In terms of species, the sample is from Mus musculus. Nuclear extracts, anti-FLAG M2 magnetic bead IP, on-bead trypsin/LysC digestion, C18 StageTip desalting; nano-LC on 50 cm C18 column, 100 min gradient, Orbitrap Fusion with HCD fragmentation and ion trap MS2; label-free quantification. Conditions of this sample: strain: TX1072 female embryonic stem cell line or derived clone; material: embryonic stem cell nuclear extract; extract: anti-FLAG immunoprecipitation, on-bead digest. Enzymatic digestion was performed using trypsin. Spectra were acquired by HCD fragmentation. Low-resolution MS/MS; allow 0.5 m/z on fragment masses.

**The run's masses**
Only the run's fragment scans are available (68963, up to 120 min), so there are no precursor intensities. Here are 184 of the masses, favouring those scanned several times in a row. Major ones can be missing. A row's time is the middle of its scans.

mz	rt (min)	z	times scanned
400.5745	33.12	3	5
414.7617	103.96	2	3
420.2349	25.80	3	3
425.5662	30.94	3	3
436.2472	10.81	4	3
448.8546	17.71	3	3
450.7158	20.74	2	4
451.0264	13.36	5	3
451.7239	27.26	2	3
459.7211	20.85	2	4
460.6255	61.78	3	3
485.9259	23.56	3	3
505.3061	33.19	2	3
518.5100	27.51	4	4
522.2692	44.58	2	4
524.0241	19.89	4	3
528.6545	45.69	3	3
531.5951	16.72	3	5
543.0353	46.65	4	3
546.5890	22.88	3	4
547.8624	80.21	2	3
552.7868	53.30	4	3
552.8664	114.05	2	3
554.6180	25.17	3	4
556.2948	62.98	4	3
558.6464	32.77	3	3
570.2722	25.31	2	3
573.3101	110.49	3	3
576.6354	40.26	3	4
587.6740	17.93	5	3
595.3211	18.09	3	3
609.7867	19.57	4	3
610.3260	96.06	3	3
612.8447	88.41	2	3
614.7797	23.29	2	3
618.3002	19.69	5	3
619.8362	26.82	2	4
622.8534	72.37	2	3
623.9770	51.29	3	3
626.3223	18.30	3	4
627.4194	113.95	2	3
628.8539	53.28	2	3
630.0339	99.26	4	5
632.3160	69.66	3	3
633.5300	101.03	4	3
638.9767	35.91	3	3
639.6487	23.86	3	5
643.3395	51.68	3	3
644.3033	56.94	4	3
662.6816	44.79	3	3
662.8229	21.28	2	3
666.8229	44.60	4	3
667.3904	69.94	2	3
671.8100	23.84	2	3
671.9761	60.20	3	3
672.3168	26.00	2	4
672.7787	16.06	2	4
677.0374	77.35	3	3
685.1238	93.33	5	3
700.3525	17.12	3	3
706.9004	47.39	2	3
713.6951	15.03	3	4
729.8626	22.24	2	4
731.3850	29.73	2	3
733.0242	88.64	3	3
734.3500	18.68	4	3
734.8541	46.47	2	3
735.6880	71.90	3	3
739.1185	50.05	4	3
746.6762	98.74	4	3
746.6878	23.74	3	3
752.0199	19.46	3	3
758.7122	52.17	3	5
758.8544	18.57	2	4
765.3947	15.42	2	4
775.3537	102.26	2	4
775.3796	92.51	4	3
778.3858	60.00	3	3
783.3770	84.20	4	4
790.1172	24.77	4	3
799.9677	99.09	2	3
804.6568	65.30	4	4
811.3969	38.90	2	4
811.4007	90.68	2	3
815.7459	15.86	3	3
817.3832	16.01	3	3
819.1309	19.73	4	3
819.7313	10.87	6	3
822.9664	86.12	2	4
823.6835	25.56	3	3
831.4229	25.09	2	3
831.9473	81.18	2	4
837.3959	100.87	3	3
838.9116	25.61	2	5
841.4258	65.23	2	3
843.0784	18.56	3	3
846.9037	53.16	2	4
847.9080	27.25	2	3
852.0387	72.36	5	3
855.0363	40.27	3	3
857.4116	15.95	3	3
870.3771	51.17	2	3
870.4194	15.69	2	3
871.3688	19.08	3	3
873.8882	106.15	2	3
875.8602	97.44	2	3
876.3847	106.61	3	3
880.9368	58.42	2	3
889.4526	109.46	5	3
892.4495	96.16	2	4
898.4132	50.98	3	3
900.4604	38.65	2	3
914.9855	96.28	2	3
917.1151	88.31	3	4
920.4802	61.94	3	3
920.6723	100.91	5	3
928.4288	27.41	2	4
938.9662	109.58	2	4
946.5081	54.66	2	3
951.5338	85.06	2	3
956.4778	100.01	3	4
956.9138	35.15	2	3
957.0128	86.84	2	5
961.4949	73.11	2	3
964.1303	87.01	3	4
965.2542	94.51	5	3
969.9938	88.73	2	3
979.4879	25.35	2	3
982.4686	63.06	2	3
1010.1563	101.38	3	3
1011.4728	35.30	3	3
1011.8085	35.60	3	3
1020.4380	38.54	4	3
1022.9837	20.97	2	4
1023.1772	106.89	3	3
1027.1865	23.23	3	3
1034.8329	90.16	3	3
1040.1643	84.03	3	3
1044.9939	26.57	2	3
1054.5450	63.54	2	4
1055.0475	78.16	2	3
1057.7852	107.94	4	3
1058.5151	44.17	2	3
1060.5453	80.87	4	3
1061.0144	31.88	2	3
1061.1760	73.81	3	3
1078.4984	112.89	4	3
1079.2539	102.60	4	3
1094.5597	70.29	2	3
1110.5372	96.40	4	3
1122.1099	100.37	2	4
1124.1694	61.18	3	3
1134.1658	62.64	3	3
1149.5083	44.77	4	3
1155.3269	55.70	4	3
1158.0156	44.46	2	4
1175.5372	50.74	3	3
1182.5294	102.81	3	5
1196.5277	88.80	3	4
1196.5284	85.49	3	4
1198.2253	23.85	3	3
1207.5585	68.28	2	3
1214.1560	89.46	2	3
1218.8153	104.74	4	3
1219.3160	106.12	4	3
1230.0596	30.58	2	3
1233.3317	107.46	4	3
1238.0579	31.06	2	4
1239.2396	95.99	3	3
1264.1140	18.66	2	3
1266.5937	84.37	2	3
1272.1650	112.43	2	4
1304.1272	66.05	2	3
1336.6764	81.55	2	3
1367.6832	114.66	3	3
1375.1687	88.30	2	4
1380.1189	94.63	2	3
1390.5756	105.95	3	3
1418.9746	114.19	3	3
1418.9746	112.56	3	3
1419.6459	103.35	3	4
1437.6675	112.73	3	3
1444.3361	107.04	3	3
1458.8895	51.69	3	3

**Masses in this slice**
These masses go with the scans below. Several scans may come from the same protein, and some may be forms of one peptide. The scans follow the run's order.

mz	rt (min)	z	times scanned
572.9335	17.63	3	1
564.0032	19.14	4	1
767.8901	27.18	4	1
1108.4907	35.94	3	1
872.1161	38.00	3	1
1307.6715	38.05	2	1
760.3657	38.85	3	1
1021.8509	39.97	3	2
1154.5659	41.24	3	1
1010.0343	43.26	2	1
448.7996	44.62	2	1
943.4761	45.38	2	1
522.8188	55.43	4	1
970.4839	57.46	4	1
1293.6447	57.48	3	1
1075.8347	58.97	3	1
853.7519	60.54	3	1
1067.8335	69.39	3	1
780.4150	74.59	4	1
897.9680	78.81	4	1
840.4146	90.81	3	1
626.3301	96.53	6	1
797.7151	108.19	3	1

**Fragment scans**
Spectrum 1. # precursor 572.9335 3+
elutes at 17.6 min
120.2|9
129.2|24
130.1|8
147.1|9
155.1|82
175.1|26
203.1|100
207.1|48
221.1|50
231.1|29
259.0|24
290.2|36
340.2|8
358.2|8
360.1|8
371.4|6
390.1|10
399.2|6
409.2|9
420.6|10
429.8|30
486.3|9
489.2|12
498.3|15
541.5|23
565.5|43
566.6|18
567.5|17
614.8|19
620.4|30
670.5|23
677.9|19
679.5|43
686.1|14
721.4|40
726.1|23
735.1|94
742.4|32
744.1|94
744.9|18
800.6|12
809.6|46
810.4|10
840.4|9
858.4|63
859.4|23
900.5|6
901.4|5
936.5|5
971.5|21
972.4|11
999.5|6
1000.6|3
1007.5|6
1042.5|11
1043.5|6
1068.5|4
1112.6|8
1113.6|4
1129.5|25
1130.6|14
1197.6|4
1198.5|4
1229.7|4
Top candidate: VMEEVSAIHTSQDDR
Reliability: 0.99
Competing matches: none close
Peak labels:
175.1,y1
203.1,a2
231.1,b2
290.2,y2
360.1,b3
429.8,y7++
486.3,y8++
489.2,b4
565.5,y10++
614.8,y11++
620.4,y5
670.5,y12-H2O++
679.5,y12++
721.4,y6
744.1,y13++
800.6,y14-H2O++
809.6,y14++
840.4,y7-H2O
858.4,y7
971.5,y8
972.4,y8 isotope
1042.5,y9
1043.5,y9 isotope
1129.5,y10
1130.6,y10 isotope

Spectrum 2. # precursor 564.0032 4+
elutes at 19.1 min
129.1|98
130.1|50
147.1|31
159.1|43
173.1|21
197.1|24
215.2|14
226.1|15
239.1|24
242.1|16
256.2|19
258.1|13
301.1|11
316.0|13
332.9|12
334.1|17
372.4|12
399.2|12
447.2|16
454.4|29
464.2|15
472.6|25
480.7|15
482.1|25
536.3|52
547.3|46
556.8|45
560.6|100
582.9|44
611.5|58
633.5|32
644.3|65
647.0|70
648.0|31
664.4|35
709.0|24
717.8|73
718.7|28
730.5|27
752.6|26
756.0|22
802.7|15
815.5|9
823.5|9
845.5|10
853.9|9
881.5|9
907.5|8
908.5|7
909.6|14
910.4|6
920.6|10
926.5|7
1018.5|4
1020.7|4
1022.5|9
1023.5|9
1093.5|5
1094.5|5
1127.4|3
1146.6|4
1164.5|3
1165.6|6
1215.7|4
Top candidate: no peptide assigned

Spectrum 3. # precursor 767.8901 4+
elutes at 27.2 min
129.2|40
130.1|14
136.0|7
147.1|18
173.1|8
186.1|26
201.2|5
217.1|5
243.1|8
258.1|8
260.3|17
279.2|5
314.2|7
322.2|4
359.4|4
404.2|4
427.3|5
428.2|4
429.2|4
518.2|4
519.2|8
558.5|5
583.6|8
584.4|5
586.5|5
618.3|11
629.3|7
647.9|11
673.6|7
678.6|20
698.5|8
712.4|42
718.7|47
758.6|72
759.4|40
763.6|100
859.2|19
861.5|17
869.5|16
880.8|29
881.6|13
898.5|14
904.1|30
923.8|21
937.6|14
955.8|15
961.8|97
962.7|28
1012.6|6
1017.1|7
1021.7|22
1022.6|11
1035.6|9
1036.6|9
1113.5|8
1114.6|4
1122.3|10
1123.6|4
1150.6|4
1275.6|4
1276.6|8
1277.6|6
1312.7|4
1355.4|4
Top candidate: none found

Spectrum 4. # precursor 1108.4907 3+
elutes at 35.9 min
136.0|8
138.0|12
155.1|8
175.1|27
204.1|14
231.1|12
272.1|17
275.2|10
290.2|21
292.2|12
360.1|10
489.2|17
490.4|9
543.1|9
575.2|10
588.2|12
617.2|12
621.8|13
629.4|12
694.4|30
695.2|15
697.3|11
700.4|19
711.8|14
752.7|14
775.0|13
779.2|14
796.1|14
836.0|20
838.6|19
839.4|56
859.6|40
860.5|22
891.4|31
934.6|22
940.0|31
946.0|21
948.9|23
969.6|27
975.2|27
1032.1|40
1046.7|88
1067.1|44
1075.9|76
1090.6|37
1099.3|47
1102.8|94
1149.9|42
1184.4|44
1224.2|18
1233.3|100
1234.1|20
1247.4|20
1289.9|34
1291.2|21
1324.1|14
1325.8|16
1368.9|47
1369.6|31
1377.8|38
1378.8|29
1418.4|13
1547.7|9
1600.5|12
Relative to scan 1, this peptide measures about 1606.67 Da heavier. Shared peaks include scan 1's b2, b3, b4, y1 and y2. Shifted by that mass, divided by the ion's charge: that scan's y7++ to 1233.3 (y22++ here), y8++ to 1289.9 (y23++ here), y10++ to 1368.9 (y25++ here), y11++ to 1418.4 (y26++ here), y13++ to 1547.7 (y28++ here).
Top candidate: VMEEVSAIHTSQDDRSSASTTEFHCVADDR
Reliability: 0.90
Competing matches: none close
Peak labels:
175.1,y1
231.1,b2
272.1,y2-H2O
290.2,y2
360.1,b3
489.2,b4
575.2,y5
588.2,b5
859.6,b8
860.5,b8 isotope
891.4,y16++
946.0,y26+++
948.9,y17++
1032.1,y28+++
1075.9,y29+++
1102.8,parent-H2O+++
1184.4,b11
1224.2,y22-H2O++
1233.3,y22++
1289.9,y23++
1368.9,y25++
1418.4,y26++
1547.7,y28++

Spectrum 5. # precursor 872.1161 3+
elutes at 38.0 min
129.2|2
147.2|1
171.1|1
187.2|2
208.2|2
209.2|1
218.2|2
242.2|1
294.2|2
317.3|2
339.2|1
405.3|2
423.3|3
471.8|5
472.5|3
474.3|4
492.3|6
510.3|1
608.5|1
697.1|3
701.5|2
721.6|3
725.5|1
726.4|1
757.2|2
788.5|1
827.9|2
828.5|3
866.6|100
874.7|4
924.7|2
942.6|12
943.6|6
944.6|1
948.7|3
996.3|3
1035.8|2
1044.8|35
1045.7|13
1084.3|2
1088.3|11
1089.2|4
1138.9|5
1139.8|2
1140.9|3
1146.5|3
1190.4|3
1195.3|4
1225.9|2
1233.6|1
Top candidate: QPLTSPGSVSSSRDSSVPGSPSSIVAK
Reliability: 0.99
Competing matches: none close
Peak labels:
218.2,y2
471.8,y10++
701.5,y7
827.9,b17-H2O++
874.7,y18++
942.6,y10
943.6,y10 isotope
996.3,y21++
1044.8,y22++
1088.3,y23++
1138.9,y24++
1195.3,y25++

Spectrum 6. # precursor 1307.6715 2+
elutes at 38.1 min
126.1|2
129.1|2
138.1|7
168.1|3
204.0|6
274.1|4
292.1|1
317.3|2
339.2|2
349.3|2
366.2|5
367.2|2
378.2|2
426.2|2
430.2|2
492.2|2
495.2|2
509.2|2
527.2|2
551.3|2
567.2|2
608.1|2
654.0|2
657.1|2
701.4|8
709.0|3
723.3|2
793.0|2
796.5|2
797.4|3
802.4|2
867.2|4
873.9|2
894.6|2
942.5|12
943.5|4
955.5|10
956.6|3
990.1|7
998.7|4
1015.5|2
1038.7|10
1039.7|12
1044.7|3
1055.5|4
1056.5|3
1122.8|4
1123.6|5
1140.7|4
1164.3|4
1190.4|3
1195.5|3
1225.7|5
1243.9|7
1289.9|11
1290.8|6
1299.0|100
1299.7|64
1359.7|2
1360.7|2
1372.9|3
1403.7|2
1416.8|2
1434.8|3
Same neutral mass as scan 5, in a different charge state and at about the same time. Shared peaks include that scan's y7, y10 and y22++.
Top candidate: QPLTSPGSVSSSRDSSVPGSPSSIVAK
Reliability: 0.90
Competing matches: none close
Peak labels:
317.3,y3
430.2,y4
701.4,y7
942.5,y10
943.5,y10 isotope
1044.7,y22++
1243.9,y26++
1299.0,parent-H2O++

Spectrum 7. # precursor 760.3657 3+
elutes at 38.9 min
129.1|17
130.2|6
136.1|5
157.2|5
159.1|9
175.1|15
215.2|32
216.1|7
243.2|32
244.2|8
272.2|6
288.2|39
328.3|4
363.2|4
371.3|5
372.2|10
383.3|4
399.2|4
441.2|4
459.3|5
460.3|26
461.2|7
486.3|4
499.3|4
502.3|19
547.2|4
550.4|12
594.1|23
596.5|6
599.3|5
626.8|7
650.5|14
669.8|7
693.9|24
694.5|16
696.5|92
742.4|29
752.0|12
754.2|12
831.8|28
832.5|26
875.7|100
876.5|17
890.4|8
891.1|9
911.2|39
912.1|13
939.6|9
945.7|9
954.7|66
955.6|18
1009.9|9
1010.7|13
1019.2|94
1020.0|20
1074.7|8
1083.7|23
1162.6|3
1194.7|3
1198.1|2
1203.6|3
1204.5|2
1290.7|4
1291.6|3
Top candidate: LEESASFESLSPSSRPDSPTR
Reliability: 0.99
Competing matches: none close
Peak labels:
157.2,y1-H2O
175.1,y1
215.2,a2
243.2,b2
288.2,y5++
372.2,b3
441.2,b4-H2O
459.3,b4
460.3,y4
461.2,y4 isotope
547.2,b10++
550.4,y10++
594.1,y11++
599.3,b6-H2O
650.5,y12++
693.9,y13++
831.8,y15++
875.7,y16++
911.2,y17++
954.7,y18++
1019.2,y19++
1074.7,y20-H2O++
1083.7,y20++
1162.6,b11-H2O

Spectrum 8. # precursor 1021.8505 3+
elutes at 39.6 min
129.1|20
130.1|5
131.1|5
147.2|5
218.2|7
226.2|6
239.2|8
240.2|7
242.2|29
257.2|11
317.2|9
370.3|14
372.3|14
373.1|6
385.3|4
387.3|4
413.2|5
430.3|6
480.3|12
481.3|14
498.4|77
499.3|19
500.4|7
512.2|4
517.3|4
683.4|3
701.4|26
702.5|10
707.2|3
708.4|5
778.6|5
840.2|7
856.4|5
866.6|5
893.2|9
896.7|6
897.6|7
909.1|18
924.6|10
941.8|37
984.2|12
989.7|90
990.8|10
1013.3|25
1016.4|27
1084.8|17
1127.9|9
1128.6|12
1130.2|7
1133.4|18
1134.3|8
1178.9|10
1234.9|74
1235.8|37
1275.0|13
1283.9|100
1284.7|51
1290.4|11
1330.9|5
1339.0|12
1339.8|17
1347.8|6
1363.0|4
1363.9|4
Top candidate: no peptide assigned

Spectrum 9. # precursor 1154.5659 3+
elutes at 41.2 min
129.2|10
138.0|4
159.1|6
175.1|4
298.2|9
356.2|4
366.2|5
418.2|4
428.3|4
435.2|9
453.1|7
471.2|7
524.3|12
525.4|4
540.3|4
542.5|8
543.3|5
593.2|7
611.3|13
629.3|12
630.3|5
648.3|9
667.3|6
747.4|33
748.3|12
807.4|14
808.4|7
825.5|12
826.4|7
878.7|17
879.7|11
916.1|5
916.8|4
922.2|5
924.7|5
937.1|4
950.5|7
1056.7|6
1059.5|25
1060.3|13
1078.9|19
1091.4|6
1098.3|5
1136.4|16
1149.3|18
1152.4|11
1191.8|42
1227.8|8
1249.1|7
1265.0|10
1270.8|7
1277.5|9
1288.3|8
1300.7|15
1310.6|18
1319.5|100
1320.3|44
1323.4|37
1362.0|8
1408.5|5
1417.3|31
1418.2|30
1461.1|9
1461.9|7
Top candidate: ASAGPSASPVPSAPSSPRPAAALPASESTDPASGSSNK
Reliability: 0.90
Competing matches: none close
Peak labels:
129.2,y1-H2O
159.1,b2
366.2,b5-H2O
418.2,y4-NH3
435.2,y4
453.1,b6-H2O
471.2,b6
524.3,b7-H2O
525.4,b7-H2O isotope
542.5,b7
611.3,b8-H2O
629.3,b8
630.3,b8 isotope
747.4,y8
748.3,y8 isotope
807.4,b10-H2O
808.4,b10-H2O isotope
825.5,b10
826.4,b10 isotope
1059.5,y34+++
1191.8,y25++
1270.8,y27++
1300.7,b29++
1310.6,y28-NH3++ or y28-H2O++
1319.5,y28++
1417.3,y30++
1461.1,y31++

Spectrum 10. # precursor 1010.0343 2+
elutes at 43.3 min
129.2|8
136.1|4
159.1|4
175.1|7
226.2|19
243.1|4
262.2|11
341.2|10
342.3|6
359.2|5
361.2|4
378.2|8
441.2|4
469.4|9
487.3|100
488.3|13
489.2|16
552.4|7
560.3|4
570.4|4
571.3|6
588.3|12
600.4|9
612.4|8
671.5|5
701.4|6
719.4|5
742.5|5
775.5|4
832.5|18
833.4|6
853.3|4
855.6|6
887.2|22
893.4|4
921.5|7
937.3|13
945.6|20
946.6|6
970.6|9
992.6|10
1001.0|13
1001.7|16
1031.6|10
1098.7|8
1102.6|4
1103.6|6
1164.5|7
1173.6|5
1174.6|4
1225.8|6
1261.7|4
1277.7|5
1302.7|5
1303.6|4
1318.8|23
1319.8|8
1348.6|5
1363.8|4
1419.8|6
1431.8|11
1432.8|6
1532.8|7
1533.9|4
Top candidate: MDNQVLGYKDLAAIPKDK
Reliability: 0.99
Competing matches: none close
Peak labels:
129.2,y1-H2O
136.1,immonium Y
262.2,y2
361.2,b3
469.4,y4-H2O
487.3,y4
488.3,y4 isotope
489.2,b4
560.3,a5
570.4,b5-H2O
571.3,b5-NH3
588.3,b5
600.4,y5
671.5,y6
701.4,b6
742.5,y7
855.6,y8
887.2,y16++
893.4,a8
921.5,b8
937.3,b17++
970.6,y9
1001.0,parent-H2O++
1031.6,b9-H2O
1098.7,y10
1164.5,b10
1261.7,y11
1277.7,b11
1318.8,y12
1319.8,y12 isotope
1348.6,b12
1419.8,b13
1431.8,y13
1432.8,y13 isotope
1532.8,b14
1533.9,b14 isotope

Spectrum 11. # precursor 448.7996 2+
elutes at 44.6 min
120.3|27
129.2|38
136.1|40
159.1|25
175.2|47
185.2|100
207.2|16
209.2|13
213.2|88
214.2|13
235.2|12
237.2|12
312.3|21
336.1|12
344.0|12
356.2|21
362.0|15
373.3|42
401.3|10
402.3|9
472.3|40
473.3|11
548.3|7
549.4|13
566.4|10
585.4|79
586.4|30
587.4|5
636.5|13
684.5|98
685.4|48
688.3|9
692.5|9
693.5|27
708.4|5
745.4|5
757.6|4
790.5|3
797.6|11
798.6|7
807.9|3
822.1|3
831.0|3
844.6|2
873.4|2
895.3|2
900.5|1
Top candidate: VLVLVPTR
Reliability: 0.99
Competing matches: none close
Peak labels:
175.2,y1
185.2,a2
213.2,b2
312.3,b3
356.2,y3-NH3
373.3,y3
472.3,y4
473.3,y4 isotope
585.4,y5
586.4,y5 isotope
684.5,y6
685.4,y6 isotope
797.6,y7

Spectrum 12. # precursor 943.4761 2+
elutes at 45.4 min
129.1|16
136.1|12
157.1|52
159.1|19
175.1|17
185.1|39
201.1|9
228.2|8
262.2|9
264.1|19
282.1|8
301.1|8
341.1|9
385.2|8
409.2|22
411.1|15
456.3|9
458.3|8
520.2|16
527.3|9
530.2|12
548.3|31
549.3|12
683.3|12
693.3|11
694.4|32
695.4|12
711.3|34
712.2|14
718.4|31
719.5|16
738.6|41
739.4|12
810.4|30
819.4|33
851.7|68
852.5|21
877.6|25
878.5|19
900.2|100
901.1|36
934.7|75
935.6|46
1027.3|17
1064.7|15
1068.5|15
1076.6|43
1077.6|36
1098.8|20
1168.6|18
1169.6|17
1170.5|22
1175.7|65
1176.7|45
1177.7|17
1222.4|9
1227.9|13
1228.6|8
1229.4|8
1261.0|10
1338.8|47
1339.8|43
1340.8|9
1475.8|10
Top candidate: SPPEHYVQETPLVFSR
Reliability: 0.99
Competing matches: none close
Peak labels:
136.1,immonium Y
157.1,a2
175.1,y1
185.1,b2
262.2,y2
264.1,b3-H2O
282.1,b3
409.2,y3
411.1,b4
520.2,a5
530.2,b5-H2O
548.3,b5
549.3,b5 isotope
683.3,a6
693.3,b6-H2O
711.3,b6
712.2,b6 isotope
718.4,y6
719.5,y6 isotope
738.6,y12++
810.4,b7
819.4,y7
851.7,y14++
900.2,y15++
934.7,parent-H2O++
1076.6,y9
1077.6,y9 isotope
1168.6,b10
1175.7,y10
1176.7,y10 isotope
1338.8,y11
1339.8,y11 isotope
1475.8,y12

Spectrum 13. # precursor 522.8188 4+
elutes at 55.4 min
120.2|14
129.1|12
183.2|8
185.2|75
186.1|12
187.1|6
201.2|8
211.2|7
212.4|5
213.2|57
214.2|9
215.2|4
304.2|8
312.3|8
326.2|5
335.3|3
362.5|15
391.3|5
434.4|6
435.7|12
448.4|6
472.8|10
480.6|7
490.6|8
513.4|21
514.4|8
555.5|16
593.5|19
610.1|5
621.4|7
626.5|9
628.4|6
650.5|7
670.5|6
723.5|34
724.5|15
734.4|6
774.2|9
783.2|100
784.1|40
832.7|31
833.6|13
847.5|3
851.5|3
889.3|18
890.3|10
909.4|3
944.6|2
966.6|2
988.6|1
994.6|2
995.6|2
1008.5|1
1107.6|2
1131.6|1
Top candidate: VLVLVPTRELGIQVHSVTK
Reliability: 0.99
Competing matches: none close
Peak labels:
129.1,y1-H2O
185.2,a2
213.2,b2
312.3,b3
434.4,y4
555.5,y15+++
593.5,a6 or y16+++
621.4,b6
670.5,y6
734.4,y13++
774.2,y14-H2O++
783.2,y14++
832.7,y15++
889.3,y16++

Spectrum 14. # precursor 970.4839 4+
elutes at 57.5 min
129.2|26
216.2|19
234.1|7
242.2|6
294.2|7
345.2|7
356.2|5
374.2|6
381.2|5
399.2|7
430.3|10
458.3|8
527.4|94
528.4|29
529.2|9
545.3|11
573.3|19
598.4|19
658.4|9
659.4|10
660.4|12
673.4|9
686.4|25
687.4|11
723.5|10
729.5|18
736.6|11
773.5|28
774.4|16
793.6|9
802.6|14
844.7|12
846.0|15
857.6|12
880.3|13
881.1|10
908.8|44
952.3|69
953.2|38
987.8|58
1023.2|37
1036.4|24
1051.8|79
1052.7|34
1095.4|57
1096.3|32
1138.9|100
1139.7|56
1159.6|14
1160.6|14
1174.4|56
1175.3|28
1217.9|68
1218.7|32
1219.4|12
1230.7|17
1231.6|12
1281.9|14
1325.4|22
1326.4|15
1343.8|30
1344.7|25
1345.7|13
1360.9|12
Top candidate: IKESDISPTGMASQSASSGAASGAESKPLIYQMAPPVSK
Reliability: 0.99
Competing matches: none close
Peak labels:
129.2,y1-H2O
234.1,y2
242.2,b2
356.2,y7-H2O++
430.3,y4
458.3,b4
527.4,y5
528.4,y5 isotope
545.3,a5
573.3,b5
598.4,y6
658.4,a6
659.4,b13++
686.4,b6
687.4,b6 isotope
723.5,b14++
729.5,y7
736.6,y13++
773.5,b7
774.4,b7 isotope
802.6,b16++
844.7,y15++
846.0,b17++
857.6,y8
908.8,y17++
952.3,y18++
987.8,y19++
1023.2,y20++
1036.4,y32+++
1051.8,y21++
1095.4,y22++
1138.9,y23++
1159.6,b11
1174.4,y24++
1217.9,y25++
1230.7,b12
1231.6,b12 isotope
1281.9,y26++
1325.4,y27++
1343.8,y12
1344.7,y12 isotope
1360.9,y28++

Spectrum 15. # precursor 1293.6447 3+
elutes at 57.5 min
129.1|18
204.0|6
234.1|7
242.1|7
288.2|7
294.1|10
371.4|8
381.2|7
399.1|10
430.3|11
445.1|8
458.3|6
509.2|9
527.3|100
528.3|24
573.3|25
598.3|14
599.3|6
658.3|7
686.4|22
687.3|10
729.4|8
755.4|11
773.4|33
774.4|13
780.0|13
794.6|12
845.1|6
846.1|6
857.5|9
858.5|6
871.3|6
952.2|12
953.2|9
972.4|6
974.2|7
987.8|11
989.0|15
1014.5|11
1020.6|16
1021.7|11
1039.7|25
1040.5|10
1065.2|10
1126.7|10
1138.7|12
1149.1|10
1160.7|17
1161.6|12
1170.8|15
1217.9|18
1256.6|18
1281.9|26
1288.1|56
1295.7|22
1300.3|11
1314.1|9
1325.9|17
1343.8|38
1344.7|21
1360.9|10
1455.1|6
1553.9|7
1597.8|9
Same neutral mass as scan 14, at another charge and at about the same time. Shared peaks include scan 14's y8, y12, y18++, y19++, y23++, y25++, y26++ and y28++.
Top candidate: IKESDISPTGMASQSASSGAASGAESKPLIYQMAPPVSK
Reliability: 0.99
Competing matches: none close
Peak labels:
129.1,y1-H2O
234.1,y2
242.1,b2
371.4,b3
430.3,y4
458.3,b4
527.3,y5
528.3,y5 isotope
573.3,b5
598.3,y6
599.3,y6 isotope
686.4,b6
687.3,b6 isotope
729.4,y7
755.4,b7-H2O
773.4,b7
774.4,b7 isotope
780.0,y14++
857.5,y8
952.2,y18++
987.8,y19++
989.0,b21++
1014.5,y20-NH3++ or y20-H2O++
1020.6,y9
1021.7,y9 isotope
1065.2,y33+++
1138.7,y23++
1217.9,y25++
1281.9,y26++
1343.8,y12
1344.7,y12 isotope
1360.9,y28++
1455.1,y30++
1553.9,y32++

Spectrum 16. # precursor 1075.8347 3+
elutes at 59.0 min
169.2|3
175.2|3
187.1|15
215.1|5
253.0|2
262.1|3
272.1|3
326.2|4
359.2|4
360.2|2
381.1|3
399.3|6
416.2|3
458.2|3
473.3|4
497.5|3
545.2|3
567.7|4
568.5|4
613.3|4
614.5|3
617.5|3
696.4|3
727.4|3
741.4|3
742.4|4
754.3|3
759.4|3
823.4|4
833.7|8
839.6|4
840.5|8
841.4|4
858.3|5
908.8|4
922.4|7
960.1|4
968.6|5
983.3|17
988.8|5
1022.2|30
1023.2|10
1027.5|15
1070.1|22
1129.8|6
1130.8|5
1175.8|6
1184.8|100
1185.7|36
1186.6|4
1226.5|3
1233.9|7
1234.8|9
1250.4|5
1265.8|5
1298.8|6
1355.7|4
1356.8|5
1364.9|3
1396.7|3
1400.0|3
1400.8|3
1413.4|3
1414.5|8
Top candidate: TIGENDEVPVEPESDSGDEEEEGPIVLGRK
Reliability: 0.90
Competing matches: none close
Peak labels:
187.1,a2
215.1,b2
272.1,b3
473.3,y4
613.3,b6-NH3
742.4,b7-NH3
759.4,b7
839.6,y8
840.5,b8-H2O
858.3,b8
968.6,y9
1022.2,y19++
1070.1,parent-H2O+++
1184.8,y22++
1298.8,y24++
1355.7,y12
1413.4,y26++

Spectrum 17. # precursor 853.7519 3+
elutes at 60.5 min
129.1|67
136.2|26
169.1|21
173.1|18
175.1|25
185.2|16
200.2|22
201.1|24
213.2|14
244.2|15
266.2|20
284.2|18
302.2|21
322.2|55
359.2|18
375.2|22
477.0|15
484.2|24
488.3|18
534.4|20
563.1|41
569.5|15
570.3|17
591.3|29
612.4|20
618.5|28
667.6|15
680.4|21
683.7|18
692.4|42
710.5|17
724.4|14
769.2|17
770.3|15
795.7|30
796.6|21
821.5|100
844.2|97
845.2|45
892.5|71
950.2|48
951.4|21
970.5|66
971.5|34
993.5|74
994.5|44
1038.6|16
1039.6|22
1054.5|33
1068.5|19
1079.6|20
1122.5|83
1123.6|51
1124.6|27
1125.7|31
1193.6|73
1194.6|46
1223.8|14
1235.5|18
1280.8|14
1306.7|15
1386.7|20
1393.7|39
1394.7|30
Top candidate: GTEAKPGQSNPVSIAETAETCIAER
Reliability: 0.99
Competing matches: none close
Peak labels:
175.1,y1
244.2,b5++
359.2,b4
375.2,y3
488.3,y4
534.4,b11++
591.3,y5
618.5,b13-H2O++
692.4,y6
710.5,b15-H2O++
795.7,y15++
821.5,y7
892.5,y8
970.5,b10
971.5,b10 isotope
993.5,y9
994.5,y9 isotope
1039.6,a11
1122.5,y10
1123.6,y10 isotope
1193.6,y11
1194.6,y11 isotope
1306.7,y12
1393.7,y13
1394.7,y13 isotope

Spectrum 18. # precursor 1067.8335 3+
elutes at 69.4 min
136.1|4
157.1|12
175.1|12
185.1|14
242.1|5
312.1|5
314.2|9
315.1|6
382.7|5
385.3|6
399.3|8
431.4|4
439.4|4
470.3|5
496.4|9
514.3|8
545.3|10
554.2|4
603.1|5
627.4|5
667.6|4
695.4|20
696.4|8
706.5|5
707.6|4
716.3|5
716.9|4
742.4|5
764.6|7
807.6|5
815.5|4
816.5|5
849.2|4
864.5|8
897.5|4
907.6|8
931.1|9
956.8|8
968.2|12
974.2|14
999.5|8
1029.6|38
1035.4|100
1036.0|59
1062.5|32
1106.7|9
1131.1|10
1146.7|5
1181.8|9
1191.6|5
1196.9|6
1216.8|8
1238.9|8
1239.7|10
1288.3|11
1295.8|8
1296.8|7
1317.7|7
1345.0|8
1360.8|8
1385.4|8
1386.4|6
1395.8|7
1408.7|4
Top candidate: ALEAELDAQHLSETFDNIDNLS(+79.97)PKASHR
Reliability: 0.98
Competing matches: none close
Peak labels:
157.1,a2 or y1-H2O
175.1,y1
185.1,b2
312.1,y2
314.2,b3
382.7,y7-H3PO4++
385.3,b4
399.3,y3
439.4,y8-H3PO4++
470.3,y4
496.4,y9-H3PO4++ or b5-H2O
514.3,b5
545.3,y9++
627.4,b6
667.6,y12-H3PO4++
695.4,y6
696.4,y6 isotope
742.4,b7
849.2,y15-H3PO4++
999.5,b18++
1035.4,parent-H3PO4+++
1062.5,y18++
1106.7,y10-H3PO4
1131.1,y19++
1181.8,y21-H3PO4++
1191.6,b11
1288.3,y22++
1295.8,y23-H3PO4++
1345.0,y23++
1395.8,y25-H3PO4++

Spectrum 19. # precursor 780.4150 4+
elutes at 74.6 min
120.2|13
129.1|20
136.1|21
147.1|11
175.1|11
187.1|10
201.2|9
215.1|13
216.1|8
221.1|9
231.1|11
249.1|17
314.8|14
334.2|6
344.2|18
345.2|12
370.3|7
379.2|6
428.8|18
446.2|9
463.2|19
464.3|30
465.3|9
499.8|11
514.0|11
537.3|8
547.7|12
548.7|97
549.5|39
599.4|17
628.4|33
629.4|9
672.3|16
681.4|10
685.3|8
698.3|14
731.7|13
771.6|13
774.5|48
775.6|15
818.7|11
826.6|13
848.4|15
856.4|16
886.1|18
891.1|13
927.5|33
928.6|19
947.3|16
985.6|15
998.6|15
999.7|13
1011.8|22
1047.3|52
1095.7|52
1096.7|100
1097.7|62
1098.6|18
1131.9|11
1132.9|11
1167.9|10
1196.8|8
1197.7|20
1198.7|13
Top candidate: LREADSIAAVAELQQHIAELEIQKEEGK
Reliability: 0.90
Competing matches: none close
Peak labels:
129.1,y1-H2O
147.1,y1
187.1,y2-NH3
428.8,b8++
464.3,b9++
514.0,b10++
537.3,y9++
672.3,b6
731.7,y19+++
826.6,y14++
856.4,b8
927.5,b9
928.6,b9 isotope
947.3,y16++
998.6,a10
1011.8,y17++
1047.3,y18++
1096.7,y19++
1167.9,y21++

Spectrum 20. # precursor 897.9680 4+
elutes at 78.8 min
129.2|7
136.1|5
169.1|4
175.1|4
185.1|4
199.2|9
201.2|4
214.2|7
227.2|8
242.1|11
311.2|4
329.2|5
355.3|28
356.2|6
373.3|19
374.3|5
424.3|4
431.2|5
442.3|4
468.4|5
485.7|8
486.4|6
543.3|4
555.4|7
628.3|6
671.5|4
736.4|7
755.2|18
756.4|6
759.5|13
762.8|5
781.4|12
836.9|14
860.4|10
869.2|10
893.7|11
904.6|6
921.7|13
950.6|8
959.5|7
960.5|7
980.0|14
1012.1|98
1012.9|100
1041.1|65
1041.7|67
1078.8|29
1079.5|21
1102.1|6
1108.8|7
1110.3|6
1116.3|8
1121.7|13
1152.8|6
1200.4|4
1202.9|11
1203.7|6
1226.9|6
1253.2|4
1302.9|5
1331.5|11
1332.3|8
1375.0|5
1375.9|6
Top candidate: LLQISPSSGTTVTSVVGFSCDGLRPEAIRQDPTR at M+1
Reliability: 0.85
Competing matches: something else (confidence 0.15)
Peak labels:
175.1,y1
199.2,a2
227.2,b2
355.3,b3
373.3,y3
374.3,y3 isotope
468.4,b4
555.4,b5
755.2,y13++ or y6-NH3
869.2,y24+++
921.7,y26+++
950.6,y27+++
1012.1,y29+++
1078.8,y31+++
1108.8,y20++
1202.9,y22++
1302.9,y24++

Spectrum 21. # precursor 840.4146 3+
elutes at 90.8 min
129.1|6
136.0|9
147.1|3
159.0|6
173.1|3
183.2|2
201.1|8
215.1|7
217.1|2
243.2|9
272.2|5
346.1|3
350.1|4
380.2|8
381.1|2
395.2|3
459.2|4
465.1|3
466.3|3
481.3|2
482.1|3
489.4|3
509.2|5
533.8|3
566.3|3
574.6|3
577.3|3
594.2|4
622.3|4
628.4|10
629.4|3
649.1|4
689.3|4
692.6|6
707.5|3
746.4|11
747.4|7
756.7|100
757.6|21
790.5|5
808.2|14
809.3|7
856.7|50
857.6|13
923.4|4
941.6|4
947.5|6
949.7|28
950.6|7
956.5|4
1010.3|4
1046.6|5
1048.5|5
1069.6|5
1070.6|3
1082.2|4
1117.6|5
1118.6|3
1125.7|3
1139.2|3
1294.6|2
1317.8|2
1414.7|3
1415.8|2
Top candidate: IETDYWPCPPSLAVVETEWRK
Reliability: 0.99
Competing matches: none close
Peak labels:
129.1,y1-H2O
136.0,immonium Y
147.1,y1
159.0,immonium W
215.1,a2
243.2,b2
459.2,b4
489.4,y3
594.2,a5
622.3,b5
756.7,y13++
808.2,y14++
856.7,y15++
947.5,y7
949.7,y16++
1046.6,y8
1117.6,y9
1118.6,y9 isotope
1139.2,y19++
1317.8,y11
1414.7,y12
1415.8,y12 isotope

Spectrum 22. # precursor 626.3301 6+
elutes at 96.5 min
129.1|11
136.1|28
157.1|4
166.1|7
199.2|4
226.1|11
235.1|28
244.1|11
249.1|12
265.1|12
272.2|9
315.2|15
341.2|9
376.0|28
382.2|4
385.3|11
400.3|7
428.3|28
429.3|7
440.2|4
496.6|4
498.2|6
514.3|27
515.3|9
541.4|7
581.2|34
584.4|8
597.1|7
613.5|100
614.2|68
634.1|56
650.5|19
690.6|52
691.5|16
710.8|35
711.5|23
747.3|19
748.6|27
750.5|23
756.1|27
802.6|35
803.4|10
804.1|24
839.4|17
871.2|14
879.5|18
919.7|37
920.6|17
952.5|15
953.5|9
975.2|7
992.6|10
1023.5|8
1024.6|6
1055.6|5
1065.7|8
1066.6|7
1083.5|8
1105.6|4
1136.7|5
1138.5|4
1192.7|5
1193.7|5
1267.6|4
Top candidate: DKAILDIERPDLMIYEPHFTYSLLEHVELPR
Reliability: 0.99
Competing matches: none close
Peak labels:
136.1,immonium Y
157.1,y1-H2O
226.1,b2-H2O
244.1,b2
272.2,y2
315.2,b3
376.0,y6++
385.3,y3
400.3,a4
428.3,b4
429.3,b4 isotope
440.2,y7++
514.3,y4
515.3,y4 isotope
541.4,b5
597.1,y10++
613.5,y5
634.1,b11++
690.6,b12++
710.8,y17+++
748.6,y18+++
750.5,y6
756.1,b13++
802.6,y13++
871.2,y14++
879.5,y7
919.7,y15++
975.2,y16-H2O++
992.6,y8
1065.7,y17++
1105.6,y9
1192.7,y10

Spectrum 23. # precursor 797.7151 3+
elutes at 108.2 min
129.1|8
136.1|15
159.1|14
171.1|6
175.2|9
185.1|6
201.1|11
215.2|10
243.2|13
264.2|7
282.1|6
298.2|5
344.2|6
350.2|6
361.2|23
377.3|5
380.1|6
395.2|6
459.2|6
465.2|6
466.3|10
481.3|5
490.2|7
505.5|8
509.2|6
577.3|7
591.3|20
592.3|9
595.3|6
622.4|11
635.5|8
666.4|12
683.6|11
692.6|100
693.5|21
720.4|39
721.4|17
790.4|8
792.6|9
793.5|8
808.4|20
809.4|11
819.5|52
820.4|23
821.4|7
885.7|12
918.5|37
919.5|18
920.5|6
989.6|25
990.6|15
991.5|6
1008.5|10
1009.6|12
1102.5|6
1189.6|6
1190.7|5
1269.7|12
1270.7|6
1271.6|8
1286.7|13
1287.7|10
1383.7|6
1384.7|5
Compared with scan 21, this peptide measures about 128.10 Da lighter. Recurring here: scan 21's b2, b4 and b5. Shifted by that mass: scan 21's y3 to 361.2 (y2 here), y7 to 819.5 (y6 here), y8 to 918.5 (y7 here), y9 to 989.6 (y8 here), y11 to 1189.6 (y10 here).
Top candidate: IETDYWPCPPSLAVVETEWR
Reliability: 0.99
Competing matches: none close
Peak labels:
136.1,immonium Y
159.1,immonium W
175.2,y1
215.2,a2
243.2,b2
361.2,y2
459.2,b4
490.2,y3
591.3,y4
592.3,y4 isotope
595.3,y10++
622.4,b5
683.6,y12-H2O++
692.6,y12++
720.4,y5
721.4,y5 isotope
790.4,b6-H2O
792.6,y14++
808.4,b6
809.4,b6 isotope
819.5,y6
820.4,y6 isotope
885.7,y15++
918.5,y7
919.5,y7 isotope
989.6,y8
990.6,y8 isotope
1008.5,b8
1102.5,y9
1189.6,y10
1190.7,y10 isotope
1269.7,y11-NH3
1270.7,y11-NH3 isotope
1271.6,b11-H2O
1286.7,y11
1287.7,y11 isotope
1383.7,y12

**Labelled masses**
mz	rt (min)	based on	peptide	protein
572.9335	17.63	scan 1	VMEEVSAIHTSQDDR	Apc
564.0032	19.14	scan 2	unknown	-
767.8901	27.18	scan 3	unknown	-
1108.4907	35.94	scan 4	VMEEVSAIHTSQDDRSSASTTEFHCVADDR	Apc
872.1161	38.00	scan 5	QPLTSPGSVSSSRDSSVPGSPSSIVAK	Dmtn
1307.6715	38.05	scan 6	QPLTSPGSVSSSRDSSVPGSPSSIVAK	Dmtn
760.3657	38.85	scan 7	LEESASFESLSPSSRPDSPTR	Apc
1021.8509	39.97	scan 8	unknown	-
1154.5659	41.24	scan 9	ASAGPSASPVPSAPSSPRPAAALPASESTDPASGSSNK	Tent4b
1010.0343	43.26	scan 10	MDNQVLGYKDLAAIPKDK	Dmtn
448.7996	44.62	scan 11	VLVLVPTR	Ddx27
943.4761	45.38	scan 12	SPPEHYVQETPLVFSR	Apc
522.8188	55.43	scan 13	VLVLVPTRELGIQVHSVTK	Ddx27
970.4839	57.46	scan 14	IKESDISPTGMASQSASSGAASGAESKPLIYQMAPPVSK	Apc
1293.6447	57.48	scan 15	IKESDISPTGMASQSASSGAASGAESKPLIYQMAPPVSK	Apc
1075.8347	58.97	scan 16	TIGENDEVPVEPESDSGDEEEEGPIVLGRK	Ddx27
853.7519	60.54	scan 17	GTEAKPGQSNPVSIAETAETCIAER	Apc
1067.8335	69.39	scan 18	ALEAELDAQHLSETFDNIDNLS(+79.97)PKASHR	Apc
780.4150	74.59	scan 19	LREADSIAAVAELQQHIAELEIQKEEGK	Evi5
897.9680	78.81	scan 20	LLQISPSSGTTVTSVVGFSCDGLRPEAIRQDPTR at M+1	Map4k4
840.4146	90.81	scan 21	IETDYWPCPPSLAVVETEWRK	Dmtn
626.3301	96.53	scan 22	DKAILDIERPDLMIYEPHFTYSLLEHVELPR	Dmtn
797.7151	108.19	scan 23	IETDYWPCPPSLAVVETEWR	Dmtn

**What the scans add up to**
- Scans 1, 4, 7, 12, 14, 15, 17 and 18: 7 peptides of Adenomatous polyposis coli protein (Apc, Q61315). These scans cover residues 757-784, 888-917, 1370-1385, 2456-2476, 2615-2653 and 2737-2761 of its 2845 residues.
- Scans 5, 6, 10, 21, 22 and 23: 5 peptides of Dematin (Dmtn, Q9WV69). These scans cover residues 7-80 and 187-207 of its 405 residues.
- Scans 11, 13 and 16: 3 peptides of Probable ATP-dependent RNA helicase DDX27 (Ddx27, Q921N6). These scans cover residues 10-39 and 258-276 of its 760 residues.